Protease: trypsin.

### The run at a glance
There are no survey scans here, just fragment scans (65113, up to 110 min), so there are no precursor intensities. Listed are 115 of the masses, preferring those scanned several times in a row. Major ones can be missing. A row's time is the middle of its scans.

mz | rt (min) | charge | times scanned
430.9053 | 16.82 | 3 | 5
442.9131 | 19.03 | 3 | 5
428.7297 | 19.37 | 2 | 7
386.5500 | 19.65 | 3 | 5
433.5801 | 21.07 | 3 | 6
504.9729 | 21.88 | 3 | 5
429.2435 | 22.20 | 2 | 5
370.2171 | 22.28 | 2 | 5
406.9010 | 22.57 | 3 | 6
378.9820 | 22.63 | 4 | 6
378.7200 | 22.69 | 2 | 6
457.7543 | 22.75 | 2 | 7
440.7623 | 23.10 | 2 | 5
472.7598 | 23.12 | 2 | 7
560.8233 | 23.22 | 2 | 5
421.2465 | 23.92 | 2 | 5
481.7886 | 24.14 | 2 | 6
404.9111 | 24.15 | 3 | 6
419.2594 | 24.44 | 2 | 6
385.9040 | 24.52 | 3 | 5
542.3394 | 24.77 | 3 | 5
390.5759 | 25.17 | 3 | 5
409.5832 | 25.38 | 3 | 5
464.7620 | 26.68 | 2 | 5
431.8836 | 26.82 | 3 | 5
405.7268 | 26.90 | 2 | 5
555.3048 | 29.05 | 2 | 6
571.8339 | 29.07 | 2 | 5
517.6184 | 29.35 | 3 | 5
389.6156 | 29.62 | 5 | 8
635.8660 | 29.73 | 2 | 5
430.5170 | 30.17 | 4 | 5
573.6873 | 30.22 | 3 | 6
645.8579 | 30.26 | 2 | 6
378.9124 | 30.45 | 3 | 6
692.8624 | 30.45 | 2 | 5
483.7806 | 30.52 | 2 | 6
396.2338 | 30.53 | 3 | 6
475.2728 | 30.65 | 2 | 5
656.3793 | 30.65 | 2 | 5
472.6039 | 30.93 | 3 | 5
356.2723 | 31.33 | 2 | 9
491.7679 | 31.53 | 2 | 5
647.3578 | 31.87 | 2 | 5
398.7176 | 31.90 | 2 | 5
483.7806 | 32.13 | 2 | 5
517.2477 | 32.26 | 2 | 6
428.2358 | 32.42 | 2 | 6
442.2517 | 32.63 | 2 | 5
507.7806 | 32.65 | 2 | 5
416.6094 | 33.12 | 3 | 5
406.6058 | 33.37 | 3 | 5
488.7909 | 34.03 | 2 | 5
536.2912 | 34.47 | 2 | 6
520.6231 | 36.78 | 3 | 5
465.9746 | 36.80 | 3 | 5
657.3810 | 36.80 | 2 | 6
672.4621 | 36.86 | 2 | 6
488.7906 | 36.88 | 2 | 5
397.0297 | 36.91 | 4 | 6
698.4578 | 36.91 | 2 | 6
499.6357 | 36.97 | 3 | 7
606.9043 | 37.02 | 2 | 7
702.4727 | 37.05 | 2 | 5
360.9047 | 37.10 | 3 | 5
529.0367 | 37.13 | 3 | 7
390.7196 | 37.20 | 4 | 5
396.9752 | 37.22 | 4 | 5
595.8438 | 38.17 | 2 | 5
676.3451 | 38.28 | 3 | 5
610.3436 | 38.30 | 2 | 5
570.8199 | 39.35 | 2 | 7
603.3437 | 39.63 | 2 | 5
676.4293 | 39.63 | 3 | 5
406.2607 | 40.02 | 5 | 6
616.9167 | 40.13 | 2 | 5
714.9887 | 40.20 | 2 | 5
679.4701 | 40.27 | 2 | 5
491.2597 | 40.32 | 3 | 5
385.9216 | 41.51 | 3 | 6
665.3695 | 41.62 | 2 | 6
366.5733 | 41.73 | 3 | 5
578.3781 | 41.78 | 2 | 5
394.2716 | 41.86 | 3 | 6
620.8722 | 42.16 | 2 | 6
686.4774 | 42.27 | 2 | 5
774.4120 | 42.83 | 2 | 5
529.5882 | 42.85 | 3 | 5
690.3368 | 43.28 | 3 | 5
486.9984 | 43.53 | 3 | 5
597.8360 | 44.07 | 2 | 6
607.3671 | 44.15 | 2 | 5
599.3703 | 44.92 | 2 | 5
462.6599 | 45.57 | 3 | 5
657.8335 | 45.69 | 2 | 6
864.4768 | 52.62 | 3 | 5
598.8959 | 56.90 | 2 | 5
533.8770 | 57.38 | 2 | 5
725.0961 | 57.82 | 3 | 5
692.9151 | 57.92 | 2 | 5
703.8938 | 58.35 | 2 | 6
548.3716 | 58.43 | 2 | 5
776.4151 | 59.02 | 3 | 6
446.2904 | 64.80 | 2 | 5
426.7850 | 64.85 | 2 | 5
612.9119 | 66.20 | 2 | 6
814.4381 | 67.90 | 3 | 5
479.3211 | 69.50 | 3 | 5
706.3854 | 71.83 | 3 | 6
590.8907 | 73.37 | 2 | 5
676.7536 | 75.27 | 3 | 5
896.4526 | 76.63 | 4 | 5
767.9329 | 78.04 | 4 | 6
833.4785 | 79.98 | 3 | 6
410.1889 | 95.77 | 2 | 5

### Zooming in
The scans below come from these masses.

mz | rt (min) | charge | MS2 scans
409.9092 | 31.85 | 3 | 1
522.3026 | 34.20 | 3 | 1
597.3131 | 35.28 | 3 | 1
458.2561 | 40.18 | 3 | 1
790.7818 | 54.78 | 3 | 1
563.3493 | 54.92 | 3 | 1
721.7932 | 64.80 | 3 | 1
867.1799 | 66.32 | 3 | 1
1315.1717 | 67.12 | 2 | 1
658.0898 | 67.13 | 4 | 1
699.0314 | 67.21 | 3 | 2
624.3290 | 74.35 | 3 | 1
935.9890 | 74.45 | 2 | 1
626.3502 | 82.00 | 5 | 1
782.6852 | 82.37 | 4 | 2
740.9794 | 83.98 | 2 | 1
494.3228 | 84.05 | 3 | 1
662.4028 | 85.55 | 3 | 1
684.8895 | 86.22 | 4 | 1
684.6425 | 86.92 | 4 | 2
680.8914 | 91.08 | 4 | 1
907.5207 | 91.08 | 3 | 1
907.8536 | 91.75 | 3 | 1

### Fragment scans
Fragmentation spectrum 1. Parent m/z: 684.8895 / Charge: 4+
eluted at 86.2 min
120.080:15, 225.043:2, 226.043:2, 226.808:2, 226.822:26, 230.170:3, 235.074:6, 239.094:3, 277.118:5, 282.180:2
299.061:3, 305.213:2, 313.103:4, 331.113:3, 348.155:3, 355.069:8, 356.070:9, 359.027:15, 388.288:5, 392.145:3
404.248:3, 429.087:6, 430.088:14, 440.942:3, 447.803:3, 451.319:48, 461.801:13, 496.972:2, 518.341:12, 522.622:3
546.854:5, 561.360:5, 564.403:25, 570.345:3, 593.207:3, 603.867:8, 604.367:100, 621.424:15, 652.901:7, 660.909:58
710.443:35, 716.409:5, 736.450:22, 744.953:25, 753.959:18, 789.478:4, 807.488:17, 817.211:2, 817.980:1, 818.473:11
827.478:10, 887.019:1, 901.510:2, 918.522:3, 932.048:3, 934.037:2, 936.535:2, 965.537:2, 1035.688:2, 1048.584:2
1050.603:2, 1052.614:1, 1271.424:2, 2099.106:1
Assignment: [+304.2071]-K[+304.2071]NAIGDIVSM[+15.9949]FEAN[+0.9840]GLK[+304.2071] - confident, 99%
Marked peaks:
- Imm-F, 120.080
- internal SM[+15.9949], 235.074
- internal FE, 277.118
- tag ion, 305.213
- internal FEA, 348.155
- y5++, 404.248
- y1+, 451.319
- b3++, 461.801
- b4++, 518.341
- b5++, 546.854
- y2+, 564.403
- b6++, 604.367
- y3+, 621.424
- b7++, 660.909
- b8++, 710.443
- y4+, 736.450
- b9-H2O++, 744.953
- b9++, 753.959
- y5+, 807.488
- b10-H2O++, 818.473
- b10++, 827.478
- y6-H2O+, 918.522
- y6+, 936.535
- b12++, 965.537
- b4+, 1035.688
- b14-NH3+, 2099.106

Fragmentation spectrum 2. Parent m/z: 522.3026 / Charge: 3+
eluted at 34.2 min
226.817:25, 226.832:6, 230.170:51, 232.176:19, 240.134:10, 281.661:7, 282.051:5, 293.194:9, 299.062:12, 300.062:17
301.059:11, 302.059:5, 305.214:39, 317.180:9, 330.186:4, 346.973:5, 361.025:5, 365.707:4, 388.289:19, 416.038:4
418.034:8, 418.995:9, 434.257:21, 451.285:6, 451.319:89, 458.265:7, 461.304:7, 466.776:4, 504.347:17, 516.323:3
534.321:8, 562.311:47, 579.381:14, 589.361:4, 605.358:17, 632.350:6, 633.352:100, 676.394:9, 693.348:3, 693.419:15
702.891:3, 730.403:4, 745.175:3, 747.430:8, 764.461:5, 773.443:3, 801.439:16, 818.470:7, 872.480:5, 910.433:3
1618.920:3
Assignment: [+304.2071]-EQAPAANQK[+304.2071] - confident, 99%
Marked peaks:
- internal APA, 240.134
- tag ion, 305.214
- b1+, 434.257
- y1+, 451.319
- y6-NH3++, 458.265
- y6++, 466.776
- a2+, 534.321
- b2+, 562.311
- y2+, 579.381
- a3+, 605.358
- b3+, 633.352
- y3-NH3+, 676.394
- y3+, 693.419
- b4+, 730.403
- y4-NH3+, 747.430
- y4+, 764.461
- a5+, 773.443
- b5+, 801.439
- y5-NH3+, 818.470
- b6+, 872.480

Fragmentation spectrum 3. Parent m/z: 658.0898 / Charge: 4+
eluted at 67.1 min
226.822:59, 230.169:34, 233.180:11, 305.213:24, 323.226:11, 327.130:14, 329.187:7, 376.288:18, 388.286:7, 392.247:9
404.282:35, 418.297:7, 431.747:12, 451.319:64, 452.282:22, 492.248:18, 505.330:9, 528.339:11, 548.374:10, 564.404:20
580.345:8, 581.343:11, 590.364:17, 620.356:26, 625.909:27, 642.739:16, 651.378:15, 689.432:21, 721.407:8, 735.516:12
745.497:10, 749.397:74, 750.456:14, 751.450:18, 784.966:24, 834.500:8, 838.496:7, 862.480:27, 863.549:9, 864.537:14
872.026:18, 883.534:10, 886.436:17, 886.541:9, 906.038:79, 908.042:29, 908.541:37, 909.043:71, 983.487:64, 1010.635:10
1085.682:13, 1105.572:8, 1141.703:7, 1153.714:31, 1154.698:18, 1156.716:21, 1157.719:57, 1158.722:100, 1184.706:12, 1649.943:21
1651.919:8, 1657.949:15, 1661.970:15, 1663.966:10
Assignment: [+304.2071]-SLDELQDGSQVAVPNDPTNLGR - fairly confident, 90%
Marked peaks:
- tag ion, 305.213
- y6++, 329.187
- b1+, 392.247
- y9++, 492.248
- b2+, 505.330
- b3+, 620.356
- a4+, 721.407
- b4+, 749.397
- b5+, 862.480
- y8+, 886.436
- y9+, 983.487
- b7+, 1105.572

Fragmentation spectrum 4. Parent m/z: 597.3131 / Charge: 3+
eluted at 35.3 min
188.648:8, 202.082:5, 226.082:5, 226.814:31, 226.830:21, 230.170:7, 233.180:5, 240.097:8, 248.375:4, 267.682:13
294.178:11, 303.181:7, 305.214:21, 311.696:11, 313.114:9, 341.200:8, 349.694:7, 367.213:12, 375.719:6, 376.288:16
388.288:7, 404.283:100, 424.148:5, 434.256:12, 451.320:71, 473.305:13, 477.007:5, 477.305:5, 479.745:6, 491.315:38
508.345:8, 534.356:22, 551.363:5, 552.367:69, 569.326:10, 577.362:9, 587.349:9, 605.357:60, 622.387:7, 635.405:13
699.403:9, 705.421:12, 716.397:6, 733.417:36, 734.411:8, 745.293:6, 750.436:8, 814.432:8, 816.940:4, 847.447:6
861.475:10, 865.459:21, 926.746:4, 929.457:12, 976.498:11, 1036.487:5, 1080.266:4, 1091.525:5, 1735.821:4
Assignment: [+304.2071]-VSNQQDDM[+15.9949]TK[+304.2071] - confident, 99%
Marked peaks:
- internal SN, 202.082
- y2-H2O++, 267.682
- tag ion, 305.214
- y3-H2O++, 341.200
- a1+, 376.288
- b1+, 404.283
- y1+, 451.320
- b2-H2O+, 473.305
- b2+, 491.315
- y2-H2O+, 534.356
- y2+, 552.367
- a3+, 577.362
- b3-H2O+, 587.349
- b3+, 605.357
- y3-CH4SO+, 635.405
- y3+, 699.403
- a4+, 705.421
- b4-NH3+, 716.397
- b4+, 733.417
- y4-CH4SO+, 750.436
- y4+, 814.432
- b5+, 861.475
- y5-CH4SO+, 865.459
- y5+, 929.457
- b6+, 976.498
- b7+, 1091.525

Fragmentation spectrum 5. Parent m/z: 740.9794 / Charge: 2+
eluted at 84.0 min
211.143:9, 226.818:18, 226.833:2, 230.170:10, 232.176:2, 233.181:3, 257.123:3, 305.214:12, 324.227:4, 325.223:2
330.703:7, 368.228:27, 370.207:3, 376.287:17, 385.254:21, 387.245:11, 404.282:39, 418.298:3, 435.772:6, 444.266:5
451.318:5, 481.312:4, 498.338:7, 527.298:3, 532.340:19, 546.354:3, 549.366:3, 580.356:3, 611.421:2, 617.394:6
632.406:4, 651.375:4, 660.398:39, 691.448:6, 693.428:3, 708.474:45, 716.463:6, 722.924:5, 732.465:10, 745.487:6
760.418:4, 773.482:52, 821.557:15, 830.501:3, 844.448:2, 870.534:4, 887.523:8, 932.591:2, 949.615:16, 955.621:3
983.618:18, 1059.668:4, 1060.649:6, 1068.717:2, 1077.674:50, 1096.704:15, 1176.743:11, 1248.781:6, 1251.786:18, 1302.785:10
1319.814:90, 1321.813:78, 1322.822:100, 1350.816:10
Assignment: [+304.2071]-VQQLPLLPLR - confident, 99%
Marked peaks:
- internal LP, 211.143
- internal QQ, 257.123
- tag ion, 305.214
- internal LPL, 324.227
- y3-NH3+, 368.228
- internal QQL, 370.207
- a1+, 376.287
- y3+, 385.254
- b1+, 404.282
- y4-NH3+, 481.312
- y4+, 498.338
- b2+, 532.340
- y5+, 611.421
- a3+, 632.406
- b3+, 660.398
- y6-NH3+, 691.448
- y6+, 708.474
- p-NH3++, 732.465
- a4+, 745.487
- b4+, 773.482
- y7+, 821.557
- b5+, 870.534
- y8-NH3+, 932.591
- y8+, 949.615
- a6+, 955.621
- b6+, 983.618
- y9-NH3+, 1060.649
- y9+, 1077.674
- b7+, 1096.704

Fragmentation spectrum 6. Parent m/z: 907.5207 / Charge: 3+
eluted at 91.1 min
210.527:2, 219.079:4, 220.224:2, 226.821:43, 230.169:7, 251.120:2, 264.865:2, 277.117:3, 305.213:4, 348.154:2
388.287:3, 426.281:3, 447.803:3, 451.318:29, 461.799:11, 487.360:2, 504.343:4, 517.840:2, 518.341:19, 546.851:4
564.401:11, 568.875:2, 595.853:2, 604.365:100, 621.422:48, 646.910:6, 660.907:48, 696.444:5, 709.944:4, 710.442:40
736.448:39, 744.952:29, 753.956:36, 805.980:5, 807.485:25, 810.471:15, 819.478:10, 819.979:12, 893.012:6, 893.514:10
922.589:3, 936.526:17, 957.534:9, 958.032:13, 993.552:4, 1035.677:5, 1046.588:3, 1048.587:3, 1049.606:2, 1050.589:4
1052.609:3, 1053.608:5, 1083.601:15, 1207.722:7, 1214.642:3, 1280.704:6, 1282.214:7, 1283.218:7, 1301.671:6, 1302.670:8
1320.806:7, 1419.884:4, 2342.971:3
Against scan 1, the neutral mass is about 15.99 Da lighter. Recurring here: scan 1's b8++, b9++, y1+, y2+, y3+, y4+, y5+ and y6+. Moved by the same mass, divided by the ion's charge: that scan's b10++ to 819.478, b12++ to 957.534.
Assignment: [+304.2071]-K[+304.2071]NAIGDIVSMFEAN[+0.9840]GLK[+304.2071] - confident, 99%
Marked peaks:
- internal SM, 219.079
- internal FE, 277.117
- tag ion, 305.213
- internal FEA, 348.154
- b2++, 426.281
- y1+, 451.318
- b3++, 461.799
- b4++, 518.341
- b5++, 546.851
- y2+, 564.401
- b6-NH3++, 595.853
- b6++, 604.365
- y3+, 621.422
- b7++, 660.907
- b8++, 710.442
- y4+, 736.448
- b9-H2O++, 744.952
- b9++, 753.956
- y5+, 807.485
- b10-H2O++, 810.471
- b10++, 819.478
- b10++ M+1, 819.979
- b11++, 893.012
- b11++ M+1, 893.514
- b3+, 922.589
- y6+, 936.526
- b12++, 957.534
- b12++ M+1, 958.032
- b4+, 1035.677
- y7+, 1083.601
- b6+, 1207.722
- y8+, 1214.642
- y9+, 1301.671
- y9+ M+1, 1302.670
- b7+, 1320.806
- b8+, 1419.884

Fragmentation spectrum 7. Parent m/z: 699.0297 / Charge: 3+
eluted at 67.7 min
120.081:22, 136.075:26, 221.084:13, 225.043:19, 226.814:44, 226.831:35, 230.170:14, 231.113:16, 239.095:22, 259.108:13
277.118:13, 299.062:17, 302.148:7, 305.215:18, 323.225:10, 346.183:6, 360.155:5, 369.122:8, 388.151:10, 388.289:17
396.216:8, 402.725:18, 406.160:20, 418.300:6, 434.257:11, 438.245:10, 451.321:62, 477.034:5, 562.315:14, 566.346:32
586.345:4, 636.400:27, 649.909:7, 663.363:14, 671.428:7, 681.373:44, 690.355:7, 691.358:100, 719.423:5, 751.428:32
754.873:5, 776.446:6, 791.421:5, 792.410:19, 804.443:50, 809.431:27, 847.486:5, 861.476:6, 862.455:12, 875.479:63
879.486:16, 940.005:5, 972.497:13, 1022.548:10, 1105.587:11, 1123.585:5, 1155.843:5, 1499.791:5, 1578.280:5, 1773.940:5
Assignment: [+304.2071]-EGAELAFTYQN[+0.9840]DK[+304.2071] - confident, 98%
Marked peaks:
- Imm-F, 120.081
- Imm-Y, 136.075
- tag ion, 305.215
- y4-H2O++, 396.216
- b1+, 434.257
- y1+, 451.321
- b3+, 562.315
- y2+, 566.346
- y3-H2O+, 663.363
- y3+, 681.373
- b4+, 691.358
- a5+, 776.446
- y4-H2O+, 791.421
- y4-NH3+, 792.410
- b5+, 804.443
- y4+, 809.431
- a6+, 847.486
- b6+, 875.479
- y5+, 972.497
- b7+, 1022.548
- b8-H2O+, 1105.587

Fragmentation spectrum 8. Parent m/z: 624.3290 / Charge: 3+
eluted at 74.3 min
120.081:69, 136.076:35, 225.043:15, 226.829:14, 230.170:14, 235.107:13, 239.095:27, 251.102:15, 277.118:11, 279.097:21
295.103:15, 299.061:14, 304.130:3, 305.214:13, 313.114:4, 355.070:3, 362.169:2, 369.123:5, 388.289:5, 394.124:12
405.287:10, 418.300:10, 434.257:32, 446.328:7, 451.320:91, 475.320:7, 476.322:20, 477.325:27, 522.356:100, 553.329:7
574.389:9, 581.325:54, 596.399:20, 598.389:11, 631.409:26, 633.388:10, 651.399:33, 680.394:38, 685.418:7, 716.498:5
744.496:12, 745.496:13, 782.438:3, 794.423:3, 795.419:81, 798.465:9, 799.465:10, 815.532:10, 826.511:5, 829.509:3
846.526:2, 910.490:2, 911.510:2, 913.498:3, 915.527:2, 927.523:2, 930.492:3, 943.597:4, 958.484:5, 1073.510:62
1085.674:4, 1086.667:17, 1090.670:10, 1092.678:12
Assignment: [+304.2071]-EFVDYDFEAK[+304.2071] - confident, 99%
Marked peaks:
- Imm-F, 120.081
- Imm-Y, 136.076
- internal DY-CO, 251.102
- internal FE, 277.118
- internal DY, 279.097
- tag ion, 305.214
- internal FVD, 362.169
- internal DYD, 394.124
- b1+, 434.257
- y1+, 451.320
- y2+, 522.356
- a2+, 553.329
- b2+, 581.325
- y3-H2O+, 633.388
- y3+, 651.399
- b3+, 680.394
- b4+, 795.419
- y4+, 798.465
- y5+, 913.498
- a5+, 930.492
- b5+, 958.484
- b6+, 1073.510

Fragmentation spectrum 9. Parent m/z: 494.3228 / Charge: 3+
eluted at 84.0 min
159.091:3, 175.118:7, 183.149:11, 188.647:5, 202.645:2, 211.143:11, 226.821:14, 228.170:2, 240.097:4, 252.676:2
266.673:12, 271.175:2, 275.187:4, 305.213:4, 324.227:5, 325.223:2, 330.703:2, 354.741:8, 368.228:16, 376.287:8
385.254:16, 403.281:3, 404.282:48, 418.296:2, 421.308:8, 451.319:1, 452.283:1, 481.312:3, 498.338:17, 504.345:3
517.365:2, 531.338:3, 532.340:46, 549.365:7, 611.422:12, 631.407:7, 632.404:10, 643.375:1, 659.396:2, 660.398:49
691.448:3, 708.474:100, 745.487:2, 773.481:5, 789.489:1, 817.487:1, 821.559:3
Same neutral mass as scan 5, at another charge and at about the same time. Shared peaks include that scan's b2+, b3+, b4+, y3+, y4+, y5+, y6+ and y7+.
Assignment: [+304.2071]-VQQLPLLPLR - confident, 99%
Marked peaks:
- y1+, 175.118
- internal LP-CO, 183.149
- internal LP, 211.143
- y2-NH3+, 271.175
- tag ion, 305.213
- internal LPL, 324.227
- y6++, 354.741
- y3-NH3+, 368.228
- a1+, 376.287
- y3+, 385.254
- b1+, 404.282
- internal QLPL, 452.283
- y4-NH3+, 481.312
- y4+, 498.338
- a2+, 504.345
- b2+, 532.340
- y5+, 611.422
- a3+, 632.404
- b3-NH3+, 643.375
- b3+, 660.398
- y6-NH3+, 691.448
- y6+, 708.474
- a4+, 745.487
- b4+, 773.481
- y7+, 821.559

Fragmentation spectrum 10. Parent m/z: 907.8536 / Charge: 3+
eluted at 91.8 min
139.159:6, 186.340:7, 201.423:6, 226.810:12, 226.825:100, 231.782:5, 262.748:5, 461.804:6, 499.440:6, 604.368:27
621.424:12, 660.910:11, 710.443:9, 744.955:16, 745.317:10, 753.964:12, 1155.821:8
Assignment: [+304.2071]-K[+304.2071]NAIGDIVSMFEAN[+0.9840]GLK[+304.2071] via the M+1 peak - leaning, 80%
Marked peaks:
- b3++, 461.804
- b6++, 604.368
- y3+, 621.424
- b7++, 660.910
- b8++, 710.443
- b9-H2O++, 744.955
- b9++, 753.964

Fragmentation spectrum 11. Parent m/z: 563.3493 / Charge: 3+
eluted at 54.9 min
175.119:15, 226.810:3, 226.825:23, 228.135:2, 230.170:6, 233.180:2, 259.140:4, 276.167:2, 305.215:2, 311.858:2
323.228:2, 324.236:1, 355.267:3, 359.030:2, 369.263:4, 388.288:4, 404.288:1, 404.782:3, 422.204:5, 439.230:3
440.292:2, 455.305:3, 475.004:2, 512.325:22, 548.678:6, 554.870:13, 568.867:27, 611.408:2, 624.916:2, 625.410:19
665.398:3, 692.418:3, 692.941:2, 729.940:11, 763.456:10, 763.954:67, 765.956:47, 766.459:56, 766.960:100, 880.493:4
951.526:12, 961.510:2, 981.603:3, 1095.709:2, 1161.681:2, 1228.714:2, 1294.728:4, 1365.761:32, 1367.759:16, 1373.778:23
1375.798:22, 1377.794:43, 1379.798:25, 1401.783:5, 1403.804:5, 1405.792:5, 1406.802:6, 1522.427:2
Assignment: [+304.2071]-K[+304.2071]ATNLLYTR - confident, 99%
Marked peaks:
- y1+, 175.119
- y2-NH3+, 259.140
- y2+, 276.167
- tag ion, 305.215
- b1++, 369.263
- b2++, 404.782
- y3-NH3+, 422.204
- y3+, 439.230
- b3++, 455.305
- b4++, 512.325
- b5++, 568.867
- b6++, 625.410
- y5+, 665.398
- y7+, 880.493
- y8+, 951.526

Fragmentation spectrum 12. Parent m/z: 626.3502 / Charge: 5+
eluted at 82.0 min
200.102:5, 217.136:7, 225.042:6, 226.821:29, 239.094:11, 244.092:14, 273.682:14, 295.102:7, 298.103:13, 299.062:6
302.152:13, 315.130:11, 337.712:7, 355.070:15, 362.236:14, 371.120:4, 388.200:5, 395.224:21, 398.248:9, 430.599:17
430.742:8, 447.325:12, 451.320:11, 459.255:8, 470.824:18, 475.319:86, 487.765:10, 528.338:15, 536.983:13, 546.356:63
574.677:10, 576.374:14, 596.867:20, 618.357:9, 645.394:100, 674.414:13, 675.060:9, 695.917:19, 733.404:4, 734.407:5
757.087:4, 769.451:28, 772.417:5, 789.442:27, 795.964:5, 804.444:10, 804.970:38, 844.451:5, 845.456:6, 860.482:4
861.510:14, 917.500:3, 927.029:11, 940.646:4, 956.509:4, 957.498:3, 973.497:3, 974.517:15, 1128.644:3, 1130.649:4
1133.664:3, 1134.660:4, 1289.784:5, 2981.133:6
Assignment: [+304.2071]-GIAQDAGGMGLMIAFTPHDGK[+304.2071]K[+304.2071] - confident, 99%
Marked peaks:
- internal AQ, 200.102
- internal QD, 244.092
- internal MGL, 302.152
- internal AQD, 315.130
- b1+, 362.236
- y5+++, 398.248
- y6+++, 430.599
- a2+, 447.325
- y1+, 451.320
- y3++, 470.824
- b2+, 475.319
- y4++, 528.338
- y9+++, 536.983
- b3+, 546.356
- y10+++, 574.677
- y5++, 596.867
- y11+++, 618.357
- y6++, 645.394
- b4+, 674.414
- y13+++, 675.060
- y7++, 695.917
- y8++, 769.451
- b5-NH3+, 772.417
- b5+, 789.442
- y9-H2O++, 795.964
- y9++, 804.970
- b6+, 860.482
- y10++, 861.510
- b7+, 917.500
- y11++, 927.029
- y3+, 940.646
- b8-H2O+, 956.509
- b8-NH3+, 957.498
- b8+, 974.517
- y6+, 1289.784

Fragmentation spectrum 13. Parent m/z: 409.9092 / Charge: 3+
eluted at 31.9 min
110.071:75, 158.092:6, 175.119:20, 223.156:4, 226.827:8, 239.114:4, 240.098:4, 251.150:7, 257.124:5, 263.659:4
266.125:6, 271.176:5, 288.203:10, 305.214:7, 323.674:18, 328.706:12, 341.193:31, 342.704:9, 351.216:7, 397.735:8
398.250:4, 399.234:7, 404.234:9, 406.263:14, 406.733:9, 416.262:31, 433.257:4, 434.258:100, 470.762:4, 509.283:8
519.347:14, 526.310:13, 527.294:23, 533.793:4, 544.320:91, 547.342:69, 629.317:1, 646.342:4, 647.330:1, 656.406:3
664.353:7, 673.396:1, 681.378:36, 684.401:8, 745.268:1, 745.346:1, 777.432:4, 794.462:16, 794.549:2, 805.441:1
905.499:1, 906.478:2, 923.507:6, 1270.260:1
Assignment: [+304.2071]-ELHQQIR - confident, 99%
Marked peaks:
- Imm-H, 110.071
- y1-NH3+, 158.092
- y1+, 175.119
- internal LH-CO, 223.156
- internal LH, 251.150
- internal QQ, 257.124
- internal HQ, 266.125
- y2-NH3+, 271.176
- y2+, 288.203
- tag ion, 305.214
- y5++, 341.193
- b3++, 342.704
- y6++, 397.735
- y3-H2O+, 398.250
- y3-NH3+, 399.234
- p-NH3+++, 404.234
- a1+, 406.263
- b4++, 406.733
- y3+, 416.262
- b1+, 434.258
- b5++, 470.762
- a2+, 519.347
- y4-H2O+, 526.310
- y4+, 544.320
- b2+, 547.342
- a3+, 656.406
- y5-NH3+, 664.353
- y5+, 681.378
- b3+, 684.401
- y6-NH3+, 777.432
- y6+, 794.462

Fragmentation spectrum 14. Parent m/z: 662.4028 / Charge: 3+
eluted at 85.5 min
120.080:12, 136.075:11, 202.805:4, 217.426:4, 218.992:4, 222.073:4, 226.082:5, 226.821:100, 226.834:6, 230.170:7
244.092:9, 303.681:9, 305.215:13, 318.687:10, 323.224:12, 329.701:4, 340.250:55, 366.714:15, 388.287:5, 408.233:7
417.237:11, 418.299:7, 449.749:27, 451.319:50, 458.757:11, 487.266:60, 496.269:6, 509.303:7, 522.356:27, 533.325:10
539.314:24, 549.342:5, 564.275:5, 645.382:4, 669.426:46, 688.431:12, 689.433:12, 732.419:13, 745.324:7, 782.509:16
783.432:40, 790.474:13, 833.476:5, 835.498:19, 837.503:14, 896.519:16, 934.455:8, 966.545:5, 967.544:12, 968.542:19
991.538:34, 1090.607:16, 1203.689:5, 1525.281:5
Assignment: [+304.2071]-LDQATTGVLIFAK[+304.2071] - confident, 99%
Marked peaks:
- Imm-F, 120.080
- tag ion, 305.215
- b1+, 418.299
- y1+, 451.319
- y2+, 522.356
- b2+, 533.325
- y3+, 669.426
- b4+, 732.419
- y4+, 782.509
- b5+, 833.476
- b7+, 991.538
- b8+, 1090.607
- b9+, 1203.689

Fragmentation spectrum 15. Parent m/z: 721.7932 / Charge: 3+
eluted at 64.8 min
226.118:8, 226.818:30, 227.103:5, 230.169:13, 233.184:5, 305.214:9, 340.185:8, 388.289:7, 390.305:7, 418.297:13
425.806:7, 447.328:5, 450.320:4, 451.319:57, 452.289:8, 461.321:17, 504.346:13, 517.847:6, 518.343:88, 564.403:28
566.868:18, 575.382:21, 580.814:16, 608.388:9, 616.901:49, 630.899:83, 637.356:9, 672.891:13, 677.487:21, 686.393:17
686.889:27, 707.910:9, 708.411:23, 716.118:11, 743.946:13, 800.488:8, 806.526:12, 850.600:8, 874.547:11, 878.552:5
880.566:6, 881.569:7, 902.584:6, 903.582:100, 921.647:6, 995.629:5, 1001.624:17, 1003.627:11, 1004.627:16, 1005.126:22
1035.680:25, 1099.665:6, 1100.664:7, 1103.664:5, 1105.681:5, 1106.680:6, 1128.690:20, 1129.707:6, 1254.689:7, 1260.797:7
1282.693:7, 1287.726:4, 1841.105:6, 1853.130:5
Assignment: [+304.2071]-LK[+304.2071]ANPQPELLK[+304.2071] - confident, 99%
Marked peaks:
- internal PQ, 226.118
- internal PE, 227.103
- tag ion, 305.214
- internal PEL, 340.185
- a1+, 390.305
- b1+, 418.297
- b2++, 425.806
- y1+, 451.319
- b3++, 461.321
- internal K[+304.2071]A, 504.346
- b4++, 518.343
- y2+, 564.403
- b5++, 566.868
- b6++, 630.899
- y3+, 677.487
- p-NH3+++, 716.118
- b8++, 743.946
- b9++, 800.488
- y4+, 806.526
- b2+, 850.600
- y5+, 903.582
- b4+, 1035.680
- y7+, 1128.690
- b6+, 1260.797

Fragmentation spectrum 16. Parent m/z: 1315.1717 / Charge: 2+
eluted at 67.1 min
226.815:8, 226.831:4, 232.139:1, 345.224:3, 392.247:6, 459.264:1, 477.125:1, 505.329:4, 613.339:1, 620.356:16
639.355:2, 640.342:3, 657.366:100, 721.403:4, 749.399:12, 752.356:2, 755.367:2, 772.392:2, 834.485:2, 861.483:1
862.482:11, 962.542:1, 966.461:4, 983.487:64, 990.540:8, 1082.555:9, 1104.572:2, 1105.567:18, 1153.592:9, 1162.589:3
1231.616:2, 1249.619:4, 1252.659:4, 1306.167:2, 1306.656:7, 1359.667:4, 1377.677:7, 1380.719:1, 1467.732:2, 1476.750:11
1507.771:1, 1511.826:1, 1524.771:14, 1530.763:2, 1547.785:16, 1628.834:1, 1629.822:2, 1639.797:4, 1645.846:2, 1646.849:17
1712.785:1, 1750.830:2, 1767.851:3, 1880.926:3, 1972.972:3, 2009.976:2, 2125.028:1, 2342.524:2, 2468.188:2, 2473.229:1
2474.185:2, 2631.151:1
Same neutral mass as scan 3, in a different charge state and at about the same time. Shared peaks include that scan's b1+, b2+, b3+, b4+, b5+, b7+ and y9+.
Assignment: [+304.2071]-SLDELQDGSQVAVPNDPTNLGR - confident, 99%
Marked peaks:
- y2+, 232.139
- y3+, 345.224
- b1+, 392.247
- y4+, 459.264
- b2+, 505.329
- b3+, 620.356
- y6-H2O+, 639.355
- y6-NH3+, 640.342
- y6+, 657.366
- a4+, 721.403
- b4+, 749.399
- y7-NH3+, 755.367
- y7+, 772.392
- a5+, 834.485
- b5+, 862.482
- a6+, 962.542
- y9-NH3+, 966.461
- y9+, 983.487
- b6+, 990.540
- y10+, 1082.555
- b7+, 1105.567
- y11+, 1153.592
- b8+, 1162.589
- b9-H2O+, 1231.616
- b9+, 1249.619
- y12+, 1252.659
- p-H2O++, 1306.167
- p-NH3++, 1306.656
- b10-H2O+, 1359.667
- b10+, 1377.677
- y13+, 1380.719
- b11+, 1476.750
- y15+, 1524.771
- b12-NH3+, 1530.763
- b12+, 1547.785
- b13-H2O+, 1628.834
- b13-NH3+, 1629.822
- y16+, 1639.797
- b13+, 1646.849
- y17-NH3+, 1750.830
- y17+, 1767.851
- y18+, 1880.926
- b16+, 1972.972
- y19+, 2009.976

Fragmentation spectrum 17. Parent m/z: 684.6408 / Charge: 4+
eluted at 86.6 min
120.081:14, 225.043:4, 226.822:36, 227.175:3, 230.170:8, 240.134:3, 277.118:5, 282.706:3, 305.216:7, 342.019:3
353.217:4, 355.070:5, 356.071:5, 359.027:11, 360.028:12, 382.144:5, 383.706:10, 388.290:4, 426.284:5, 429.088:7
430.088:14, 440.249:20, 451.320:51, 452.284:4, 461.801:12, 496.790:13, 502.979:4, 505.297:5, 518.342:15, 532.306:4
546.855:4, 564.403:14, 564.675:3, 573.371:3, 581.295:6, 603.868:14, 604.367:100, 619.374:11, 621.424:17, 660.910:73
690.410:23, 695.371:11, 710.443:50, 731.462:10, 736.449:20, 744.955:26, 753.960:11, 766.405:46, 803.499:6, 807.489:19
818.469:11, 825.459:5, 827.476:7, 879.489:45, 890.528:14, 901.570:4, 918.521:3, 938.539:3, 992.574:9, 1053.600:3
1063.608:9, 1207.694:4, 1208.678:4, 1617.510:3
Compared with scan 1, the neutral mass is about 0.99 Da lighter. Recurring here: scan 1's b6++, b7++, b8++, b9++, b10++, y1+, y2+ and y3+.
Assignment: [+304.2071]-K[+304.2071]NAIGDIVSM[+15.9949]FEANGLK[+304.2071] - fairly confident, 90%
Marked peaks:
- Imm-F, 120.081
- internal FE, 277.118
- y2++, 282.706
- tag ion, 305.216
- internal SM[+15.9949]F, 382.144
- b2++, 426.284
- y1+, 451.320
- b3++, 461.801
- b4++, 518.342
- b5++, 546.855
- y2+, 564.403
- b6++, 604.367
- y3+, 621.424
- b7++, 660.910
- b8++, 710.443
- b9-H2O++, 744.955
- b9++, 753.960
- b10-H2O++, 818.469
- b10++, 827.476
- y6-NH3+, 918.521

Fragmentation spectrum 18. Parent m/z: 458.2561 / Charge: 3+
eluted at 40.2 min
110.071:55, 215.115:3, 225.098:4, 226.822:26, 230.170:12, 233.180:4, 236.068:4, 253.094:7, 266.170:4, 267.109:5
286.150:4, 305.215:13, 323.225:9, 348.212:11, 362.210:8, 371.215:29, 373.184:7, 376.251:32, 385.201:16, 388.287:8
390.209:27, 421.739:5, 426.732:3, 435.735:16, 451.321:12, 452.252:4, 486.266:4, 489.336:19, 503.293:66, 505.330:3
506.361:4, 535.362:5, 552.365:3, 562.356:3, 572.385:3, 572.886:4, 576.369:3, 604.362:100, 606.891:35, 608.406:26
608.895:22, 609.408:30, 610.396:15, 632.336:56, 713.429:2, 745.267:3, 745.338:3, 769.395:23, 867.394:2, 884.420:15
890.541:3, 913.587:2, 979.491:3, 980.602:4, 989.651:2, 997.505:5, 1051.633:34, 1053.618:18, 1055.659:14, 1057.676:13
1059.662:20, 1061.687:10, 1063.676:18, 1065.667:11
Assignment: [+304.2071]-AIDHELSQR - confident, 99%
Marked peaks:
- Imm-H, 110.071
- internal DH-CO, 225.098
- internal DH, 253.094
- internal HE, 267.109
- y2-NH3+, 286.150
- tag ion, 305.215
- b4-H2O++, 362.210
- b4++, 371.215
- y3-NH3+, 373.184
- b1+, 376.251
- y6++, 385.201
- y3+, 390.209
- b5-H2O++, 426.732
- b5++, 435.735
- p-H2O+++, 452.252
- y4-NH3+, 486.266
- b2+, 489.336
- y4+, 503.293
- a3+, 576.369
- b3+, 604.362
- y5+, 632.336
- y6+, 769.395
- y7-NH3+, 867.394
- y7+, 884.420
- y8-H2O+, 979.491
- y8+, 997.505

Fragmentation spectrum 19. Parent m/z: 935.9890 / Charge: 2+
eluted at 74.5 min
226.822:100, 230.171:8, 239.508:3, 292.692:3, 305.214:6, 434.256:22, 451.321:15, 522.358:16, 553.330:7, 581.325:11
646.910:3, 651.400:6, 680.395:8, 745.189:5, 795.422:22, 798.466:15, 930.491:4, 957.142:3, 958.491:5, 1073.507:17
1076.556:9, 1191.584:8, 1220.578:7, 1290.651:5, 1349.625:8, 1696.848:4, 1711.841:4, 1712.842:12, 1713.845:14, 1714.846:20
Same neutral mass as scan 8, in a different charge state and at about the same time. The peaks in common include scan 8's b3+, b4+, b5+, b6+, y1+, y2+, y3+ and y4+.
Assignment: [+304.2071]-EFVDYDFEAK[+304.2071] - confident, 99%
Marked peaks:
- tag ion, 305.214
- b1+, 434.256
- y1+, 451.321
- y2+, 522.358
- a2+, 553.330
- b2+, 581.325
- y3+, 651.400
- b3+, 680.395
- b4+, 795.422
- y4+, 798.466
- a5+, 930.491
- b5+, 958.491
- b6+, 1073.507
- y6+, 1076.556
- y7+, 1191.584
- b7+, 1220.578
- y8+, 1290.651
- b8+, 1349.625

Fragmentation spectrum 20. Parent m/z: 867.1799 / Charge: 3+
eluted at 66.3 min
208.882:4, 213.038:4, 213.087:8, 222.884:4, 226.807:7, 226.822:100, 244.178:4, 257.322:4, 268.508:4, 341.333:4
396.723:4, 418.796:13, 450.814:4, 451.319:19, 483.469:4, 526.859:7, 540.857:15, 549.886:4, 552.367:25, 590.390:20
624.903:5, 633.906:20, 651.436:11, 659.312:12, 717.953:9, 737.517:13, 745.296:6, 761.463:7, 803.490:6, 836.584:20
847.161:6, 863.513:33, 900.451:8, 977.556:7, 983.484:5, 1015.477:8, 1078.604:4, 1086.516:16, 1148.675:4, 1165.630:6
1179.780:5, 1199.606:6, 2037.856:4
Assignment: [+304.2071]-K[+304.2071]VPFVSPASTNPDVTK[+304.2071] - confident, 99%
Marked peaks:
- internal PD, 213.087
- b2++, 418.796
- y1+, 451.319
- b4++, 540.857
- y2+, 552.367
- b5++, 590.390
- b6-H2O++, 624.903
- b6++, 633.906
- y3+, 651.436
- b8++, 717.953
- b1+, 737.517
- b9++, 761.463
- b2+, 836.584
- y5+, 863.513
- y6+, 977.556
- y7+, 1078.604
- y8+, 1165.630
- b5+, 1179.780

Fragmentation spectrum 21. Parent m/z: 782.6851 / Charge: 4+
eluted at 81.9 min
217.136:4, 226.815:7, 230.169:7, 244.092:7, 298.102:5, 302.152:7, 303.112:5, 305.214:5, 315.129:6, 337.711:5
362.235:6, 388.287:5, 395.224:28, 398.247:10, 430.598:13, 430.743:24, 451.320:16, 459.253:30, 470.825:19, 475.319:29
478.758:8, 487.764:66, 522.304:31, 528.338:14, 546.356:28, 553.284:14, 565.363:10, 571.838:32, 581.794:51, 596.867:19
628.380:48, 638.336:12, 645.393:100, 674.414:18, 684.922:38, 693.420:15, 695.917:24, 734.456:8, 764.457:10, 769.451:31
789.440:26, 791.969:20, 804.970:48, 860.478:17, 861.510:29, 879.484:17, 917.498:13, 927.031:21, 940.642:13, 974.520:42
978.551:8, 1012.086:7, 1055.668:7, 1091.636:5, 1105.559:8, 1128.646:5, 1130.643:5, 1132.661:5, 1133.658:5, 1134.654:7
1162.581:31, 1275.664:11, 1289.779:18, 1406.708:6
Same neutral mass as scan 12, in a different charge state and at about the same time. Recurring here: scan 12's y6+, y6++, y6+++, y7++, y8++, y9++, y10++ and y11++.
Assignment: [+304.2071]-GIAQDAGGMGLMIAFTPHDGK[+304.2071]K[+304.2071] - confident, 99%
Marked peaks:
- internal QD, 244.092
- internal MGL, 302.152
- internal GGMG, 303.112
- tag ion, 305.214
- internal AQD, 315.129
- b1+, 362.235
- y5+++, 398.247
- y6+++, 430.598
- y1+, 451.320
- y3++, 470.825
- b2+, 475.319
- y4++, 528.338
- b3+, 546.356
- y5++, 596.867
- y6++, 645.393
- b4+, 674.414
- y7++, 695.917
- y8++, 769.451
- b5+, 789.440
- y9++, 804.970
- b6+, 860.478
- y10++, 861.510
- b7+, 917.498
- y11++, 927.031
- y3+, 940.642
- b8+, 974.520
- y13++, 1012.086
- y4+, 1055.668
- b9+, 1105.559
- b10+, 1162.581
- b11+, 1275.664
- y6+, 1289.779
- b12+, 1406.708

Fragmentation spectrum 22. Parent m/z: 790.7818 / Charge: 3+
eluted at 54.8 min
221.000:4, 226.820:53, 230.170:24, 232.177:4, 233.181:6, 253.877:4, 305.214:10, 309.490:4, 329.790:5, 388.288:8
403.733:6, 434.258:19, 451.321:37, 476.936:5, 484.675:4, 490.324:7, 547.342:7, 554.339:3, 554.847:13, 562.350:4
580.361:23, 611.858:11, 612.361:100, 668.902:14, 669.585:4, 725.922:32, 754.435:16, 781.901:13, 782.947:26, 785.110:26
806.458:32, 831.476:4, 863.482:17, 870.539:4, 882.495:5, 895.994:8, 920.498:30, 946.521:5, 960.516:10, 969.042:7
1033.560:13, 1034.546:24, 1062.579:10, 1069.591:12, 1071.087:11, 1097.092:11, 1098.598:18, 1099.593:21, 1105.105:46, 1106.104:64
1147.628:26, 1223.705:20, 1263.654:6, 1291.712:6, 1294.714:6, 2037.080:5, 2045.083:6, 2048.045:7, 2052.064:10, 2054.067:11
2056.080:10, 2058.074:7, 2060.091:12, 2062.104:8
Assignment: [+304.2071]-ELK[+304.2071]EDINGGPEEK[+304.2071] - confident, 99%
Marked peaks:
- tag ion, 305.214
- y4++, 403.733
- b1+, 434.258
- y1+, 451.321
- b3++, 490.324
- b2+, 547.342
- b4++, 554.847
- y2-H2O+, 562.350
- y2+, 580.361
- b5++, 612.361
- b6++, 668.902
- b7++, 725.922
- b8++, 754.435
- b9++, 782.947
- p-NH3+++, 785.110
- y4+, 806.458
- b10++, 831.476
- y5+, 863.482
- b11++, 895.994
- y6+, 920.498
- b12++, 960.516
- y12++, 969.042
- y7+, 1034.546
- y8+, 1147.628
- b5+, 1223.705

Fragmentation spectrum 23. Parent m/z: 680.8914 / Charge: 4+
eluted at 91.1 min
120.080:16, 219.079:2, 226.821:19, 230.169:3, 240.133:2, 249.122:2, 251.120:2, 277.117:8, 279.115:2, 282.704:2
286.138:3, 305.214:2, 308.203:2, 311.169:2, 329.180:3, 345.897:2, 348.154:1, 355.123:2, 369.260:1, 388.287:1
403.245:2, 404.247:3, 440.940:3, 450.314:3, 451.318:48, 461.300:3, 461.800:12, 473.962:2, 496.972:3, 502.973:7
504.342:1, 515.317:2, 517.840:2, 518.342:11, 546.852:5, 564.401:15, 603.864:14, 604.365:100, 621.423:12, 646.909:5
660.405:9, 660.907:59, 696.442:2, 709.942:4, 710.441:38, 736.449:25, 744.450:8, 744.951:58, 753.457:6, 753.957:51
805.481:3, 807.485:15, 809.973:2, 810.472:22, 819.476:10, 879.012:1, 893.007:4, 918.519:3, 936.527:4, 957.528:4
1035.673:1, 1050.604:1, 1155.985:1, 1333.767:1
Same neutral mass as scan 6, in a different charge state and at about the same time. Shared peaks include that scan's b11++, b12++, y1+, y2+, y3+, y4+, y5+ and y6+.
Assignment: [+304.2071]-K[+304.2071]NAIGDIVSMFEAN[+0.9840]GLK[+304.2071] - confident, 99%
Marked peaks:
- Imm-F, 120.080
- internal SM, 219.079
- internal FE-CO, 249.122
- internal MF-CO, 251.120
- internal FE, 277.117
- internal MF, 279.115
- y2++, 282.704
- internal IGD, 286.138
- tag ion, 305.214
- internal FEA, 348.154
- b1++, 369.260
- y5++, 404.247
- y1+, 451.318
- b3++, 461.800
- b4++, 518.342
- b5++, 546.852
- y2+, 564.401
- b6++, 604.365
- y3+, 621.423
- b7++, 660.907
- b8++, 710.441
- y4+, 736.449
- b9-H2O++, 744.951
- b9++, 753.957
- y5+, 807.485
- b10-H2O++, 810.472
- b10++, 819.476
- b11++, 893.007
- y6-H2O+, 918.519
- y6+, 936.527
- b12++, 957.528
- b4+, 1035.673

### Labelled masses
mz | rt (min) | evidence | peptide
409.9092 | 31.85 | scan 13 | [+304.2071]-ELHQQIR
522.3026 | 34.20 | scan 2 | [+304.2071]-EQAPAANQK[+304.2071]
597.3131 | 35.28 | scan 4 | [+304.2071]-VSNQQDDM[+15.9949]TK[+304.2071]
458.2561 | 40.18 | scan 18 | [+304.2071]-AIDHELSQR
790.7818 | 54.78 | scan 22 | [+304.2071]-ELK[+304.2071]EDINGGPEEK[+304.2071]
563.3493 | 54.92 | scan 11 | [+304.2071]-K[+304.2071]ATNLLYTR
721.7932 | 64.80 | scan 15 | [+304.2071]-LK[+304.2071]ANPQPELLK[+304.2071]
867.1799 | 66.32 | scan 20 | [+304.2071]-K[+304.2071]VPFVSPASTNPDVTK[+304.2071]
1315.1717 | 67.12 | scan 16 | [+304.2071]-SLDELQDGSQVAVPNDPTNLGR
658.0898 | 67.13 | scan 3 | [+304.2071]-SLDELQDGSQVAVPNDPTNLGR
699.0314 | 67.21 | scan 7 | [+304.2071]-EGAELAFTYQN[+0.9840]DK[+304.2071]
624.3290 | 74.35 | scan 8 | [+304.2071]-EFVDYDFEAK[+304.2071]
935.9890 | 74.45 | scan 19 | [+304.2071]-EFVDYDFEAK[+304.2071]
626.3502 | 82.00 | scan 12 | [+304.2071]-GIAQDAGGMGLMIAFTPHDGK[+304.2071]K[+304.2071]
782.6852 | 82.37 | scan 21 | [+304.2071]-GIAQDAGGMGLMIAFTPHDGK[+304.2071]K[+304.2071]
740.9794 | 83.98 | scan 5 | [+304.2071]-VQQLPLLPLR
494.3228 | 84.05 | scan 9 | [+304.2071]-VQQLPLLPLR
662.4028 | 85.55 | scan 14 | [+304.2071]-LDQATTGVLIFAK[+304.2071]
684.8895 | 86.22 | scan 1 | [+304.2071]-K[+304.2071]NAIGDIVSM[+15.9949]FEAN[+0.9840]GLK[+304.2071]
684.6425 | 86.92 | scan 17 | [+304.2071]-K[+304.2071]NAIGDIVSM[+15.9949]FEANGLK[+304.2071]
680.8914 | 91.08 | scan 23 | [+304.2071]-K[+304.2071]NAIGDIVSMFEAN[+0.9840]GLK[+304.2071]
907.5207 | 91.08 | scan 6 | [+304.2071]-K[+304.2071]NAIGDIVSMFEAN[+0.9840]GLK[+304.2071]
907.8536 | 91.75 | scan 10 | [+304.2071]-K[+304.2071]NAIGDIVSMFEAN[+0.9840]GLK[+304.2071] via the M+1 peak (uncertain)